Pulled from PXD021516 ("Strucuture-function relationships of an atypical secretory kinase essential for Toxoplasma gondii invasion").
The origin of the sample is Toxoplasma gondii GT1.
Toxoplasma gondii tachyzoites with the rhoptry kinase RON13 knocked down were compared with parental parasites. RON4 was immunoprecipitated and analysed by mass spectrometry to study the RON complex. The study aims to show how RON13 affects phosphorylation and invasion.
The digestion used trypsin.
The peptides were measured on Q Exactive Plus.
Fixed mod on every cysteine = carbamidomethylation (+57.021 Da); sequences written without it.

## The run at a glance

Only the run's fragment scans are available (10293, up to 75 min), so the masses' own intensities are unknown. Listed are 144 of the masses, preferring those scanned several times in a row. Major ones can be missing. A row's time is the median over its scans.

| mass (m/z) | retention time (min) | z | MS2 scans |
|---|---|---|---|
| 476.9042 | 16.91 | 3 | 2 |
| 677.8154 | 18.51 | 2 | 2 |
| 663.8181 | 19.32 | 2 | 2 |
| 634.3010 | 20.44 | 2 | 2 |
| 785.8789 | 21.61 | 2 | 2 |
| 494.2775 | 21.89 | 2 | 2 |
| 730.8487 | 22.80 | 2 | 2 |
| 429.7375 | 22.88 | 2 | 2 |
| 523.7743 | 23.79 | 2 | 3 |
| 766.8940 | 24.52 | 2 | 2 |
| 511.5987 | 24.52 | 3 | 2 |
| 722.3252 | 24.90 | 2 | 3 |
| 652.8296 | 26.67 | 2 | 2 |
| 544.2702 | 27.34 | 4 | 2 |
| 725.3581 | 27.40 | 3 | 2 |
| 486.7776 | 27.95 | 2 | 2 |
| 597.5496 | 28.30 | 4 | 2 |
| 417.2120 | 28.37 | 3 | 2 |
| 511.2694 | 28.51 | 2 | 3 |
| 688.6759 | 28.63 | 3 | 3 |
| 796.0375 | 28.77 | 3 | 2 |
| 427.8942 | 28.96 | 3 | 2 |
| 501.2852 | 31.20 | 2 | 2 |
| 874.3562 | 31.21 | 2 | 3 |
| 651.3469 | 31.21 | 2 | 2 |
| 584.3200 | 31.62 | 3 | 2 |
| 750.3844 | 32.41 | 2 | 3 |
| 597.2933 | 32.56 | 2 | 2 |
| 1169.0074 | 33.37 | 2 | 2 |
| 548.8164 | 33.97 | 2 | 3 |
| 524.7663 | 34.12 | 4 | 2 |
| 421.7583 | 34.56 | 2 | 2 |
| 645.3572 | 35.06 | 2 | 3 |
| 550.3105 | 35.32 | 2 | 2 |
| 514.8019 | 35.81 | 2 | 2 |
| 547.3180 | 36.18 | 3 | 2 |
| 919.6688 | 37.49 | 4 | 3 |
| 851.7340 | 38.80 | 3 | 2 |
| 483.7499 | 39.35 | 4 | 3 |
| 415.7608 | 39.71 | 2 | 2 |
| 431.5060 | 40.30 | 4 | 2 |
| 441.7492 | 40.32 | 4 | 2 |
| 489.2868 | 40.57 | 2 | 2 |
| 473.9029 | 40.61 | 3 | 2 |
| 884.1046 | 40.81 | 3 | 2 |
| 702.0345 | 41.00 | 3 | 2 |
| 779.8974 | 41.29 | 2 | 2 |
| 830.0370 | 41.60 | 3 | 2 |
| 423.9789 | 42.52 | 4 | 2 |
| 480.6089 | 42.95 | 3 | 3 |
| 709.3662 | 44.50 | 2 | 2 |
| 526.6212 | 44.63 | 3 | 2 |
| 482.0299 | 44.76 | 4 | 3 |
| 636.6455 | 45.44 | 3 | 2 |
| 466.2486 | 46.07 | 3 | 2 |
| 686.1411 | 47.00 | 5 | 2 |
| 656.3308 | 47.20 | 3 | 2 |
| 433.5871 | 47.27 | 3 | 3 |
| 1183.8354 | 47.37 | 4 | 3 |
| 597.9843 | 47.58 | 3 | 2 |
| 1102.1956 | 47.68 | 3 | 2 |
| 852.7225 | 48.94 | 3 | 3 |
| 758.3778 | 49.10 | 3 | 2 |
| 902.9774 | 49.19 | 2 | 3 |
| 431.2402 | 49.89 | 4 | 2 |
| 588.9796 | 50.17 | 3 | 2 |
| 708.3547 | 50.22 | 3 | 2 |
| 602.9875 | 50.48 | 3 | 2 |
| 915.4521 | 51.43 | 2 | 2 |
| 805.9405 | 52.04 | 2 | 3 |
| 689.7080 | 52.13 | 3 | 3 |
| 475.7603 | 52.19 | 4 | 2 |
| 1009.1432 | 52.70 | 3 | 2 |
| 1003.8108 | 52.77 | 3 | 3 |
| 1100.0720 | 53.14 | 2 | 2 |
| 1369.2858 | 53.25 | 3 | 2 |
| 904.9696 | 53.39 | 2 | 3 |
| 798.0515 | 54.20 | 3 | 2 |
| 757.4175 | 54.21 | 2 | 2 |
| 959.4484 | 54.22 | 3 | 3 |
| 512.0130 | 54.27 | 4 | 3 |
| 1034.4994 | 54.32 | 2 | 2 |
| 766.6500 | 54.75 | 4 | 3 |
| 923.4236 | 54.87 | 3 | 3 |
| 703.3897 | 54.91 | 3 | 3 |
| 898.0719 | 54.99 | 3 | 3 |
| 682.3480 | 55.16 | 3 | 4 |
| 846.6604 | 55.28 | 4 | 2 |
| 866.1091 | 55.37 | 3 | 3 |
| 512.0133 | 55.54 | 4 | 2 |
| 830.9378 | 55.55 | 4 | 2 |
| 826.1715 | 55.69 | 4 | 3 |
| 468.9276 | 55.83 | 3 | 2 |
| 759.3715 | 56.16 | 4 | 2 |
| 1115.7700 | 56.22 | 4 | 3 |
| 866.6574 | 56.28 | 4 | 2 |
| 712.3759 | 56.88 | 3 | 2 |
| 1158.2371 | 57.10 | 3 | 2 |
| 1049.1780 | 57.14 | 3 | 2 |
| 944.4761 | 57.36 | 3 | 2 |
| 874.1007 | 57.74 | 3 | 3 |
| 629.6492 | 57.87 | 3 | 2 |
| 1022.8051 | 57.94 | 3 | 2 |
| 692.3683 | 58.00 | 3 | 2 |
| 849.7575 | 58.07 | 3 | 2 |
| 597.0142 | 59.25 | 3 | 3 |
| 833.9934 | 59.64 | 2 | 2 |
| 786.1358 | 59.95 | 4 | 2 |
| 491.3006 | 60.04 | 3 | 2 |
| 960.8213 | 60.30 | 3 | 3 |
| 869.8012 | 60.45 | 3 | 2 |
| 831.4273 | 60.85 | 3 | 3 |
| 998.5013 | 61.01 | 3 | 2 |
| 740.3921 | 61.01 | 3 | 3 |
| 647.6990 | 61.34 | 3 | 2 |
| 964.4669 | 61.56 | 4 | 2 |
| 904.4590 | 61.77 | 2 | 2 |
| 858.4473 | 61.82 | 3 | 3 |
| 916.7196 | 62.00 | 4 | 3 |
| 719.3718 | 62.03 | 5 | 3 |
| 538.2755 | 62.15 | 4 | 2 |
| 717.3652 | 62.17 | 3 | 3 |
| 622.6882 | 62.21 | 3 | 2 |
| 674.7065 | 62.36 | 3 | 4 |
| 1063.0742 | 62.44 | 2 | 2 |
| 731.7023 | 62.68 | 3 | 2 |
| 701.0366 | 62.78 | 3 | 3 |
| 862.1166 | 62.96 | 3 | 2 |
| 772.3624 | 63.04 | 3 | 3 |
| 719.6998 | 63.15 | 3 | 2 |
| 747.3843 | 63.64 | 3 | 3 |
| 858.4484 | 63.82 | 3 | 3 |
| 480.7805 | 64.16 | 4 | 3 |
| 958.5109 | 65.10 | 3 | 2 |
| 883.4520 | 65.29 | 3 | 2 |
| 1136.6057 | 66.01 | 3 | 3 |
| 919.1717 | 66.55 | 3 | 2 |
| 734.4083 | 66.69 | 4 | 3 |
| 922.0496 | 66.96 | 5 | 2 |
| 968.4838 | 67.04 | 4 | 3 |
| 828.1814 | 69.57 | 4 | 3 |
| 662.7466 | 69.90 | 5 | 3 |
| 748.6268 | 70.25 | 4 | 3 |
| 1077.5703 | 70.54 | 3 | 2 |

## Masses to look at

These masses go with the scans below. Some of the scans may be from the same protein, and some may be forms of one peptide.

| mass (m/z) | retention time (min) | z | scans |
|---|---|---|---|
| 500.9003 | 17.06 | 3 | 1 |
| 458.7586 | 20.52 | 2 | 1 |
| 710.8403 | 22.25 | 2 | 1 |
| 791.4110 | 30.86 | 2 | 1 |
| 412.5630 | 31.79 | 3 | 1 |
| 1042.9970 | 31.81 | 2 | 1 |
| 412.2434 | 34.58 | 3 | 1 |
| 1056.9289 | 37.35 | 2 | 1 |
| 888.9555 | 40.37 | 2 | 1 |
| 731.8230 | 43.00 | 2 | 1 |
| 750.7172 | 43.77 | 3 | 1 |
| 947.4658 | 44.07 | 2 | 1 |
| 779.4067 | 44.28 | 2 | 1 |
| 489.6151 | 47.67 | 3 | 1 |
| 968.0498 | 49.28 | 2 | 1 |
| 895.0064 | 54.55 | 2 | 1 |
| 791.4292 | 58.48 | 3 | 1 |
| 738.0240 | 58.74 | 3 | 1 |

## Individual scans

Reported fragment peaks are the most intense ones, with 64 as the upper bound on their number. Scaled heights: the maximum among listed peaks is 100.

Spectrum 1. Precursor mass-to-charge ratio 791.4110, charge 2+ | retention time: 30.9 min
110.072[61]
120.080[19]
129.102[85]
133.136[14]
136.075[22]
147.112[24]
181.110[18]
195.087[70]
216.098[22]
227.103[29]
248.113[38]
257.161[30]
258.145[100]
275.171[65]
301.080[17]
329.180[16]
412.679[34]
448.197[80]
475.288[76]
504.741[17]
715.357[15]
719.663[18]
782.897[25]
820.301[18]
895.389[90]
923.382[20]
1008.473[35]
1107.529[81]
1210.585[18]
Peak identities:
110.072,imm. H
129.102,y(1)-H2O
147.112,y(1)
195.087,b(2)
248.113,b(3)-H2O
257.161,y(2)-H2O
258.145,y(2)-NH3
275.171,y(2)
329.180,int TVQ
412.679,b(8)(2+)
448.197,b(9)(2+)
475.288,y(4)
504.741,b(10)(2+)
782.897,p-NH3(2+)
895.389,b(9)
1008.473,b(10)
1107.529,b(11)
Peptide call: HGANNGCIALVTVQK
ID confidence: very high, 99%
From: Ribosomal protein RPL28 (TGGT1_229250A, S7V393)

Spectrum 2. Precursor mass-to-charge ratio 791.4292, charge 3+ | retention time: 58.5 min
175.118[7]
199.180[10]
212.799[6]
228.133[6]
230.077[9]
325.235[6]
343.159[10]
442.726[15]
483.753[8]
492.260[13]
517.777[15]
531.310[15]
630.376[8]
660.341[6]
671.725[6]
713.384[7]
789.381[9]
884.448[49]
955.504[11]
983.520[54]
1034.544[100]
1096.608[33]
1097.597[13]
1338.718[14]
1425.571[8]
Peak identities:
228.133,int QV
442.726,b(7)(2+)
483.753,b(8)-NH3(2+)
492.260,b(8)(2+)
517.777,y(10)(2+)
531.310,y(5)
630.376,y(6)
884.448,b(7)
983.520,b(8)
1034.544,y(10)
1096.608,b(9)
1338.718,b(11)
Peptide call: ELRDELQVLLEPGSYVGEVVK
ID confidence: high, 90%
From: Putative tat-binding family protein (TGGT1_261010, A0A125YT32)

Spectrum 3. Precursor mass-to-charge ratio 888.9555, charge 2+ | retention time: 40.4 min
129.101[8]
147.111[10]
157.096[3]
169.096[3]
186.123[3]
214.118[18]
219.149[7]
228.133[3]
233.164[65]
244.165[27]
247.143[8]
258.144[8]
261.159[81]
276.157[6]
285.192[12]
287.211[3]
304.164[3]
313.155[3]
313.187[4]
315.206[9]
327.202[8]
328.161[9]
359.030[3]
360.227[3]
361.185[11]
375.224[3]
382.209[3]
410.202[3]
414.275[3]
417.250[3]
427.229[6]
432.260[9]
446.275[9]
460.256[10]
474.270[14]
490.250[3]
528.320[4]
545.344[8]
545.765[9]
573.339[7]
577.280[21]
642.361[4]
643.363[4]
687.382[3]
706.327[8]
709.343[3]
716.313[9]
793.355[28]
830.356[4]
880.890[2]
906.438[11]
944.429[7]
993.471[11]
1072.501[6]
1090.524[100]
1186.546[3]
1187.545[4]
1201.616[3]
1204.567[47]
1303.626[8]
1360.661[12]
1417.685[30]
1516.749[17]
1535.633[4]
Peak identities:
129.101,y(1)-H2O
147.111,y(1)
157.096,int VG
186.123,int VN-CO
214.118,int VN
219.149,int FV-CO
233.164,a(2)
247.143,int FV
258.144,y(2)-H2O
261.159,b(2)
276.157,y(2)
304.164,int FVG
313.187,int VGGV
328.161,int GGVN
360.227,b(3)
361.185,int FVGG
375.224,y(3)
417.250,b(4)
446.275,a(5)
474.270,b(5)
490.250,y(4)
545.344,a(6)
545.765,y(10)(2+)
573.339,b(6)
577.280,y(5)
687.382,b(7)
706.327,y(6)
709.343,y(14)(2+)
793.355,y(7)
906.438,y(8)
993.471,y(9)
1090.524,y(10)
1186.546,y(11)-H2O
1187.545,y(11)-NH3
1204.567,y(11)
1303.626,y(12)
1360.661,y(13)
1417.685,y(14)
1516.749,y(15)
Peptide call: IFVGGVNPSLSESDVEK
ID confidence: very high, 99%
From: RNA recognition motif-containing protein (TGGT1_265530, A0A125YR61)

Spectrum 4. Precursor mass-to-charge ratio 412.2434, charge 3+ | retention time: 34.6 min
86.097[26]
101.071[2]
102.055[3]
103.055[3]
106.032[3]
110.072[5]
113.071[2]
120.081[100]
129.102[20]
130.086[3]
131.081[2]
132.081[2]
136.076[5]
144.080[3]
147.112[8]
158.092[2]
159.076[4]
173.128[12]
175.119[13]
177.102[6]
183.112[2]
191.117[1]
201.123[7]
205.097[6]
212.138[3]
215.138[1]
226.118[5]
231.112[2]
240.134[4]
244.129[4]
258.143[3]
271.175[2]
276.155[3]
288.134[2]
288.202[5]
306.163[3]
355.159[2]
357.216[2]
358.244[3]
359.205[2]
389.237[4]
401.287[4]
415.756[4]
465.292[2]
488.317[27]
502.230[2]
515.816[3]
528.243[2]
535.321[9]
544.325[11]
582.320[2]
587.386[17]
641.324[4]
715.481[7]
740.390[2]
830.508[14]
Peak identities:
86.097,imm. L/I
120.081,imm. F
131.081,int GT-CO
158.092,y(1)-NH3
159.076,int GT
173.128,int TV-CO
175.119,y(1)
177.102,a(2)
183.112,int TV-H2O
201.123,int TV
205.097,b(2)
240.134,int GTV-H2O
244.129,int DK
258.143,int GTV
271.175,y(2)-NH3
288.134,b(3)-H2O
288.202,y(2)
358.244,y(6)(2+)
401.287,y(3)
415.756,y(7)(2+)
465.292,y(8)(2+)
488.317,y(4)
502.230,b(5)-H2O
515.816,y(9)(2+)
535.321,y(10)-H2O(2+)
544.325,y(10)(2+)
587.386,y(5)
715.481,y(6)
830.508,y(7)
Peptide call: FGTVDKVSIIR
ID confidence: very high, 99%
From: RNA recognition motif-containing protein (TGGT1_265530, A0A125YR61)

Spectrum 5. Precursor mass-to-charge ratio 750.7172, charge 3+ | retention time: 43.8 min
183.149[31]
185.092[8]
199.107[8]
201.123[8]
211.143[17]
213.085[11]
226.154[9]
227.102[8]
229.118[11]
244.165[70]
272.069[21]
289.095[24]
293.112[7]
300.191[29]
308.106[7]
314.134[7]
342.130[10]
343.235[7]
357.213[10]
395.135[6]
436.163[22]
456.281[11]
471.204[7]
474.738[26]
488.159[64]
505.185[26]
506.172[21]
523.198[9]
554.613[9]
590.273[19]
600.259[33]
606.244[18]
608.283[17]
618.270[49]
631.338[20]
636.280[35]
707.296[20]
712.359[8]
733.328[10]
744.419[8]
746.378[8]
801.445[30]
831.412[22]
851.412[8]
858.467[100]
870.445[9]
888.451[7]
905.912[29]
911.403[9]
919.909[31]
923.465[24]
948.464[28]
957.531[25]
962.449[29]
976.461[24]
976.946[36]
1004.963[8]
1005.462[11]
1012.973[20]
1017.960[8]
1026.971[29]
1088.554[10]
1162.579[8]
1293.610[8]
Peak identities:
201.123,a(2)
229.118,b(2)
357.213,b(3)
456.281,b(4)
631.338,y(5)
744.419,y(6)
801.445,y(7)
858.467,y(8)
870.445,b(8)
957.531,y(9)
1162.579,b(10)
1293.610,b(11)
Peptide call: VEKVPESTYEMVGGLEQQVK
ID confidence: very high, 99%
From: Putative tat-binding family protein (TGGT1_261010, A0A125YT32)

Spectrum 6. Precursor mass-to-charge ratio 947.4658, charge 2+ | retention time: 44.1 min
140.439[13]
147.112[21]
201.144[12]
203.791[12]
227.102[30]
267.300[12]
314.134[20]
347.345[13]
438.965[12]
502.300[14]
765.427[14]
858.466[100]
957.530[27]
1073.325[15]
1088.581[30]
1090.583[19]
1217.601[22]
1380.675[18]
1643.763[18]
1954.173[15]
Peak identities:
147.112,y(1)
227.102,int PE
314.134,int PES
502.300,y(4)
858.466,y(8)
957.530,y(9)
1088.581,y(10)
1217.601,y(11)
1380.675,y(12)
Peptide call: VPESTYEMVGGLEQQVK
ID confidence: high, 90%
From: Putative tat-binding family protein (TGGT1_261010, A0A125YT32)

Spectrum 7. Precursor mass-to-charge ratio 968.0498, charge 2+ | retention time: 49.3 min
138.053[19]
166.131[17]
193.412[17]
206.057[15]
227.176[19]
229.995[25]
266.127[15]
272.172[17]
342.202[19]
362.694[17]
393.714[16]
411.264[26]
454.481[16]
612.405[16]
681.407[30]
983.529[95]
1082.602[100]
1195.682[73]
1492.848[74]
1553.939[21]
Peak identities:
227.176,b(2)
272.172,y(2)
342.202,b(3)
411.264,int PSLL
681.407,y(7)
983.529,y(10)
1082.602,y(11)
1195.682,y(12)
1492.848,y(15)
Peptide call: ILDTPSLLVNTSPIGAAPR
ID confidence: high, 90%
From: Rab18/RabC-family small GTPase (TGGT1_313190, S7W1J2)

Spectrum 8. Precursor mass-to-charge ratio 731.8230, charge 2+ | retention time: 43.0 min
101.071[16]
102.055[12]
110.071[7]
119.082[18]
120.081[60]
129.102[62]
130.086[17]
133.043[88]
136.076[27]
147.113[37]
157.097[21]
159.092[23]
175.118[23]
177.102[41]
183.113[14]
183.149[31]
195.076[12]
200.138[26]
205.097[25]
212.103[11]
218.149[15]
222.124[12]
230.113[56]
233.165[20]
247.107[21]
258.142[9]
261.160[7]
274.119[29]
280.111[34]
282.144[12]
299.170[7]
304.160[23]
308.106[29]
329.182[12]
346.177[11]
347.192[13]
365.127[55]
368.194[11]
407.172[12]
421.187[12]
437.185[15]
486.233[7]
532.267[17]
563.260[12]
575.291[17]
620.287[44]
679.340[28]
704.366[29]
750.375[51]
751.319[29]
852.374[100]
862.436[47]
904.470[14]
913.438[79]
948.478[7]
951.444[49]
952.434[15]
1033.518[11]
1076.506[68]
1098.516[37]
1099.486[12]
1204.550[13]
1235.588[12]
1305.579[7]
Peak identities:
102.055,imm. E
120.081,imm. F
129.102,y(1)-H2O
130.086,y(1)-NH3
133.043,imm. C(cam)
147.113,y(1)
177.102,a(2)
200.138,y(2)-H2O
205.097,b(2)
218.149,y(2)
329.182,y(3)-H2O
347.192,y(3)
365.127,b(3)
407.172,int CFV
620.287,y(6)
852.374,y(8)
951.444,y(9)
1098.516,y(10)
Peptide call: GFCFVTMGSEEAK
ID confidence: very high, 99%
From: RNA recognition motif-containing protein (TGGT1_265530, A0A125YR61)

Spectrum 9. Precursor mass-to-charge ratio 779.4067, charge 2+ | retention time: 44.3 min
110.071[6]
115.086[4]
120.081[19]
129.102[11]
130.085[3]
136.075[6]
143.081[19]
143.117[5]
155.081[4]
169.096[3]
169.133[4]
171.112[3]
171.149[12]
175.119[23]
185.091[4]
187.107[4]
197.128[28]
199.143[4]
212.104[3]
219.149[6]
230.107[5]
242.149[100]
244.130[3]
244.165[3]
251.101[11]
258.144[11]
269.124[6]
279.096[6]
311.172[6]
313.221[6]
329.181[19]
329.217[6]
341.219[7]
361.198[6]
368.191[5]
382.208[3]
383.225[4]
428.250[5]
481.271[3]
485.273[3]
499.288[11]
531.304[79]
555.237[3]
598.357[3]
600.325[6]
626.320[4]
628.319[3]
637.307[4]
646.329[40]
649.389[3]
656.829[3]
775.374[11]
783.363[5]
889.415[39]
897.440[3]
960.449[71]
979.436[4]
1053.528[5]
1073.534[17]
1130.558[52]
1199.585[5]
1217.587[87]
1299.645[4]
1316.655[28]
Peak identities:
115.086,a(2)
143.081,b(2)
143.117,int AV-CO
169.096,int VS-H2O
171.112,int AV
171.149,int VV-CO
175.119,y(1)
187.107,int VS
199.143,int VV
242.149,b(3)
244.130,int VSG
258.144,int SGL
313.221,a(4)
329.181,int SGLA
341.219,b(4)
361.198,y(2)
428.250,b(5)
485.273,b(6)
531.304,y(4)
598.357,b(7)
646.329,y(5)
775.374,y(6)
889.415,y(7)
960.449,y(8)
1073.534,y(9)
1130.558,y(10)
1199.585,y(11)-H2O
1217.587,y(11)
1299.645,y(12)-NH3
1316.655,y(12)
Peptide call: AAVVSGLANEN(deam)GLWR
ID confidence: very high, 99%
From: Transmembrane protein (TGGT1_201390, A0A125YZK3)

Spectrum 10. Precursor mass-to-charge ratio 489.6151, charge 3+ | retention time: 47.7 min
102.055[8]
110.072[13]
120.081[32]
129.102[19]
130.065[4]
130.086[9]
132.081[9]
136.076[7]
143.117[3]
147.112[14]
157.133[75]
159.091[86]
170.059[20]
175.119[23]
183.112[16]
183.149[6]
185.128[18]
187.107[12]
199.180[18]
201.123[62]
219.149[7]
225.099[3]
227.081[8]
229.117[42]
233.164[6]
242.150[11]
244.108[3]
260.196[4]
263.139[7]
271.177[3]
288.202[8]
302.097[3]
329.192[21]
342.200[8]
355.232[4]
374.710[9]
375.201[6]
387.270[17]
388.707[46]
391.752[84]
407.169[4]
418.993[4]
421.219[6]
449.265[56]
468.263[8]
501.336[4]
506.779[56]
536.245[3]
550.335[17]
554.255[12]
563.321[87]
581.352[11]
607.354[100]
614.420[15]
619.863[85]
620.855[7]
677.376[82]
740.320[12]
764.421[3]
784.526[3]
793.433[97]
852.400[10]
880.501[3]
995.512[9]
Peak identities:
157.133,int AL-CO
175.119,y(1)
185.128,int AL
201.123,a(2)
229.117,b(2)
302.097,int DDA
329.192,y(3)
342.200,b(3)
391.752,y(7)(2+)
449.265,y(8)(2+)
468.263,y(4)-NH3
506.779,y(9)(2+)
563.321,y(10)(2+)
581.352,y(5)-NH3
619.863,y(11)(2+)
677.376,y(12)(2+)
880.501,y(8)-NH3
Peptide call: IDILDDALLRPGR
ID confidence: very high, 99%
From: Putative tat-binding family protein (TGGT1_261010, A0A125YT32)

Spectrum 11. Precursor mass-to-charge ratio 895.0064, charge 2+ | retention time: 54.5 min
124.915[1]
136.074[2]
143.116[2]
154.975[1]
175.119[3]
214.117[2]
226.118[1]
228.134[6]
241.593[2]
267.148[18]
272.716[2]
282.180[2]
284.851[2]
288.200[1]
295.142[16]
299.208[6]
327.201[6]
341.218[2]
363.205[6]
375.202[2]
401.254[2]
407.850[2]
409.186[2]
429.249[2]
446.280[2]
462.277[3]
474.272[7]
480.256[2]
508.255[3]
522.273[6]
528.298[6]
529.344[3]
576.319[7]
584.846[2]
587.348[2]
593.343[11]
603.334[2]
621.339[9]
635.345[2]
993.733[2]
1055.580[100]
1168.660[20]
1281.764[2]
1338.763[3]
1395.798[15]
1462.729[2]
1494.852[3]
Peak identities:
175.119,y(1)
214.117,int VGG
226.118,int PQ
228.134,int GGI
267.148,a(2)
288.200,y(2)
295.142,b(2)
327.201,int VGGI
341.218,int GGII
480.256,a(5)
508.255,b(5)
528.298,y(9)(2+)
529.344,y(4)
576.319,y(10)-NH3(2+)
584.846,y(10)(2+)
593.343,a(6)
603.334,b(6)-H2O
621.339,b(6)
1055.580,y(9)
1168.660,y(10)
1281.764,y(11)
1338.763,y(12)
1395.798,y(13)
1494.852,y(14)
Peptide call: FFVGGIIPQATELQIR
ID confidence: very high, 99%
From: RNA recognition motif-containing protein (TGGT1_265530, A0A125YR61)

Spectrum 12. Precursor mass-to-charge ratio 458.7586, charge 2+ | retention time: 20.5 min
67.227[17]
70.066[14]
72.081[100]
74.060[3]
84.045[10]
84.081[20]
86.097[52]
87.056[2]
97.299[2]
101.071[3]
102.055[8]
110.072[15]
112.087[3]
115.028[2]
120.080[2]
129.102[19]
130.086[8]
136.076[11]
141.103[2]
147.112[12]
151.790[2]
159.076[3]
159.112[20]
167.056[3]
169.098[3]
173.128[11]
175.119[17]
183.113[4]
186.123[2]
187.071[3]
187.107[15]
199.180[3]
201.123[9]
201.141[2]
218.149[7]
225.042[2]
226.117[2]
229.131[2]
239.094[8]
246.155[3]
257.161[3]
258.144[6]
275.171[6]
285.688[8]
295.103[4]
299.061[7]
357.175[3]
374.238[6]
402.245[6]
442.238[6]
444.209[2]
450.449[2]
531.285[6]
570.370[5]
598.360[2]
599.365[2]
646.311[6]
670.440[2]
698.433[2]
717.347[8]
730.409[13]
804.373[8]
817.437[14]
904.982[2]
Peak identities:
72.081,imm. V
84.045,imm. E-H2O
84.081,imm. K-NH3
86.097,imm. L/I
101.071,imm. Q
102.055,imm. E
129.102,y(1)-H2O
130.086,y(1)-NH3
147.112,y(1)
159.076,int GE-CO
159.112,a(2)
169.098,b(2)-H2O
187.071,int GE
187.107,b(2)
226.117,b(3)-H2O
257.161,y(2)-H2O
258.144,y(2)-NH3
275.171,y(2)
357.175,int GGEL
374.238,y(3)
598.360,y(5)-H2O
730.409,y(7)
817.437,y(8)
Peptide call: VSGGELVQK
ID confidence: very high, 99%
From: Putative tat-binding family protein (TGGT1_261010, A0A125YT32)

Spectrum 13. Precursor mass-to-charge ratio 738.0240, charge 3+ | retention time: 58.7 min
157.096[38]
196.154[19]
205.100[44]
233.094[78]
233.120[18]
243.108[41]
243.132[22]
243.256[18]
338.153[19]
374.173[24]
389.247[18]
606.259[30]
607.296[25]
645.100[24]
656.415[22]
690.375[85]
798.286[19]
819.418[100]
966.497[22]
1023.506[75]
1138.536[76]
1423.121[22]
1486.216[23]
Peak identities:
205.100,a(2)
233.094,b(2)
243.108,int NQ
243.132,int EL
374.173,int MEL
606.259,b(5)
690.375,y(6)
819.418,y(7)
1023.506,y(9)
1138.536,y(10)
Peptide call: TMMELLNQLDGFESTQNIK
ID confidence: high, 90%
From: Putative tat-binding family protein (TGGT1_261010, A0A125YT32)

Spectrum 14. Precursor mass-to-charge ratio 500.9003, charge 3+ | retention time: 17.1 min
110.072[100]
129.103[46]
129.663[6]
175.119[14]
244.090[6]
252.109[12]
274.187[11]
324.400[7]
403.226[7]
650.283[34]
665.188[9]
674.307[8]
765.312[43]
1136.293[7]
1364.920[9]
Peak identities:
110.072,imm. H
175.119,y(1)
244.090,int NE
252.109,b(2)
274.187,y(2)
403.226,y(3)
650.283,y(5)
765.312,y(6)
Peptide call: HNLNEKDSCEVR
ID confidence: very high, 99%
From: RNA recognition motif-containing protein (TGGT1_265530, A0A125YR61)

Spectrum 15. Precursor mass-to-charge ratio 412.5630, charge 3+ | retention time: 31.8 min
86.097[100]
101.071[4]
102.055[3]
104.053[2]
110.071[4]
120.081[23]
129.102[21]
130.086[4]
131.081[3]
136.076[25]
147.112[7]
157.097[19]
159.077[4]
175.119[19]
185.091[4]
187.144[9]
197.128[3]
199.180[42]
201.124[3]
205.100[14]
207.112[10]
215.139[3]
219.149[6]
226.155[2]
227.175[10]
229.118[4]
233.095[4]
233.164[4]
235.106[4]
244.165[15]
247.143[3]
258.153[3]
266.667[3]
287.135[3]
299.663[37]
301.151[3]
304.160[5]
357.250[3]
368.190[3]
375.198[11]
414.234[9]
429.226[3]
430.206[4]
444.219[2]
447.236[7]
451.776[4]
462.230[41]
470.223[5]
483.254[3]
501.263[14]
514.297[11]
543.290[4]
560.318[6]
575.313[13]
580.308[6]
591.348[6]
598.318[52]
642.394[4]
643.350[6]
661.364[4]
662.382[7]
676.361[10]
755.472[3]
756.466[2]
Peak identities:
86.097,imm. L/I
102.055,imm. E
120.081,imm. F
175.119,y(1)
287.135,y(2)-NH3
304.160,y(2)
375.198,y(3)
429.226,b(4)-H2O
430.206,b(4)-NH3
444.219,y(4)-H2O
447.236,b(4)
462.230,y(4)
543.290,b(5)-NH3
560.318,b(5)
575.313,y(5)
643.350,b(6)-H2O
661.364,b(6)
676.361,y(6)
Peptide call: KFNGITLSAER
ID confidence: very high, 99%
From: Ribosomal protein RPL28 (TGGT1_229250A, S7V393)

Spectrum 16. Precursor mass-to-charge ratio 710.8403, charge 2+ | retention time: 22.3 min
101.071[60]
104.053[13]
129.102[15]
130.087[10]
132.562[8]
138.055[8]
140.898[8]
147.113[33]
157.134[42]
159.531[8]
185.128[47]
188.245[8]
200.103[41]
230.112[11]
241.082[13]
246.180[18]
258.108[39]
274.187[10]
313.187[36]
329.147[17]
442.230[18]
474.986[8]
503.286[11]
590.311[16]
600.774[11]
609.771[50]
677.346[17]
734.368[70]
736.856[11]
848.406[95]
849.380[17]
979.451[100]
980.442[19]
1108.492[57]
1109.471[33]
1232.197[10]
Peak identities:
101.071,imm. Q
104.053,imm. M
129.102,y(1)-H2O
130.087,y(1)-NH3
147.113,y(1)
157.134,a(2)
185.128,b(2)
200.103,int AQ
230.112,int QE-CO
246.180,y(2)
258.108,int QE
313.187,b(3)
329.147,int AQE
442.230,b(4)
503.286,y(5)
590.311,y(6)
609.771,y(12)-H2O(2+)
677.346,y(7)
734.368,y(8)
848.406,y(9)
979.451,y(10)
1108.492,y(11)
Peptide call: IAQEMNGSSGAEVK
ID confidence: very high, 99%
From: Putative tat-binding family protein (TGGT1_261010, A0A125YT32)

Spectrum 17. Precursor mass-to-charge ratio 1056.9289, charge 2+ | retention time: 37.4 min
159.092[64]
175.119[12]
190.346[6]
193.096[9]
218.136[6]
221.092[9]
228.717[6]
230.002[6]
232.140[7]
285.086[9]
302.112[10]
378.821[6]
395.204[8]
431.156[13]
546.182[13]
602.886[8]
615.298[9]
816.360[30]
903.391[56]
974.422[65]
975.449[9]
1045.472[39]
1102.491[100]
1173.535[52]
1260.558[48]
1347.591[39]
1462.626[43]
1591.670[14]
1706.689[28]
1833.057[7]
Peak identities:
159.092,imm. W
175.119,y(1)
193.096,a(2)
221.092,b(2)
232.140,y(2)
302.112,int WD
395.204,y(3)
431.156,int WDE
546.182,int WDED
816.360,y(8)
903.391,y(9)
974.422,y(10)
1045.472,y(11)
1102.491,y(12)
1173.535,y(13)
1260.558,y(14)
1347.591,y(15)
1462.626,y(16)
1591.670,y(17)
1706.689,y(18)
Peptide call: GYWDEDSSAGAASGGSGYYGR
ID confidence: very high, 99%
From: RNA recognition motif-containing protein (TGGT1_265530, A0A125YR61)

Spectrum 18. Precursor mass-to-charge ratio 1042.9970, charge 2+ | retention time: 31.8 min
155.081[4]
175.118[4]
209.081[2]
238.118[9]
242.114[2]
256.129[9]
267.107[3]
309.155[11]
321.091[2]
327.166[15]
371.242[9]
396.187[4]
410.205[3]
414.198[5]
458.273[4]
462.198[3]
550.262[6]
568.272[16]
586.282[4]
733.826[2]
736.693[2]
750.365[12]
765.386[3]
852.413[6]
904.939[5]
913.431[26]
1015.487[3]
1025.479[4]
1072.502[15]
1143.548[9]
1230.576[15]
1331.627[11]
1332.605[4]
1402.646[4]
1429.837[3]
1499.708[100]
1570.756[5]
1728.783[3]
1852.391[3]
Peak identities:
155.081,b(2)-H2O
175.118,y(1)
238.118,int ASP-H2O
242.114,b(3)-H2O
256.129,int ASP
327.166,int PGTA
371.242,y(3)
396.187,b(5)-H2O
414.198,b(5)
458.273,y(4)
568.272,b(7)-H2O
586.282,b(7)
750.365,y(15)(2+)
765.386,y(7)
852.413,y(8)
904.939,y(19)-NH3(2+)
913.431,y(19)(2+)
1015.487,y(9)
1072.502,y(10)
1143.548,y(11)
1230.576,y(12)
1331.627,y(13)
1402.646,y(14)
1499.708,y(15)
1570.756,y(16)
Peptide call: TASPGTAPATSAGYSSGYSPVR
ID confidence: very high, 99%
From: RNA recognition motif-containing protein (TGGT1_265530, A0A125YR61)

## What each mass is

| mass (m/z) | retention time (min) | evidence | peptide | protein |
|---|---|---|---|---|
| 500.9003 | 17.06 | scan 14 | HNLNEKDSCEVR | RNA recognition motif-containing protein (A0A125YR61) |
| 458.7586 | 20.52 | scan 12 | VSGGELVQK | Putative tat-binding family protein (A0A125YT32) |
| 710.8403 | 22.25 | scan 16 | IAQEMNGSSGAEVK | Putative tat-binding family protein (A0A125YT32) |
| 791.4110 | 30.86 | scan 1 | HGANNGCIALVTVQK | Ribosomal protein RPL28 (S7V393) |
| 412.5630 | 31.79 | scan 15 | KFNGITLSAER | Ribosomal protein RPL28 (S7V393) |
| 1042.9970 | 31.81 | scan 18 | TASPGTAPATSAGYSSGYSPVR | RNA recognition motif-containing protein (A0A125YR61) |
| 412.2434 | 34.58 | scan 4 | FGTVDKVSIIR | RNA recognition motif-containing protein (A0A125YR61) |
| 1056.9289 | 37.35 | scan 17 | GYWDEDSSAGAASGGSGYYGR | RNA recognition motif-containing protein (A0A125YR61) |
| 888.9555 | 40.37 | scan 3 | IFVGGVNPSLSESDVEK | RNA recognition motif-containing protein (A0A125YR61) |
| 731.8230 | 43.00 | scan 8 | GFCFVTMGSEEAK | RNA recognition motif-containing protein (A0A125YR61) |
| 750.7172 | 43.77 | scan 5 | VEKVPESTYEMVGGLEQQVK | Putative tat-binding family protein (A0A125YT32) |
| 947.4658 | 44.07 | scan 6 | VPESTYEMVGGLEQQVK | Putative tat-binding family protein (A0A125YT32) |
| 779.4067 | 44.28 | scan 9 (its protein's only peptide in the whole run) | AAVVSGLANEN(deam)GLWR | Transmembrane protein (A0A125YZK3) (rests on one peptide) |
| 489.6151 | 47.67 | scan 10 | IDILDDALLRPGR | Putative tat-binding family protein (A0A125YT32) |
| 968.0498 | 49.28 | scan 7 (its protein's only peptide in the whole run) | ILDTPSLLVNTSPIGAAPR | Rab18/RabC-family small GTPase (S7W1J2) (rests on one peptide) |
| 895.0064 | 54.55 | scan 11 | FFVGGIIPQATELQIR | RNA recognition motif-containing protein (A0A125YR61) |
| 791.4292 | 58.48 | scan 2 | ELRDELQVLLEPGSYVGEVVK | Putative tat-binding family protein (A0A125YT32) |
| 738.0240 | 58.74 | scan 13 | TMMELLNQLDGFESTQNIK | Putative tat-binding family protein (A0A125YT32) |

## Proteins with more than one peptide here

- Scans 1 and 15: 2 peptides of Ribosomal protein RPL28 (TGGT1_229250A, S7V393). These scans cover residues 20-30 and 55-69 of its 74 residues.
- Scans 2, 5, 6, 10, 12, 13 and 16: 7 peptides of Putative tat-binding family protein (TGGT1_261010, A0A125YT32). These scans cover residues 62-82, 144-163, 218-226, 275-293, 301-313 and 350-363 of its 409 residues.
- Scans 3, 4, 8, 11, 14, 17 and 18: 7 peptides of RNA recognition motif-containing protein (TGGT1_265530, A0A125YR61). These scans cover residues 111-126, 151-163, 195-211, 216-226, 256-267 and 432-474 of its 492 residues.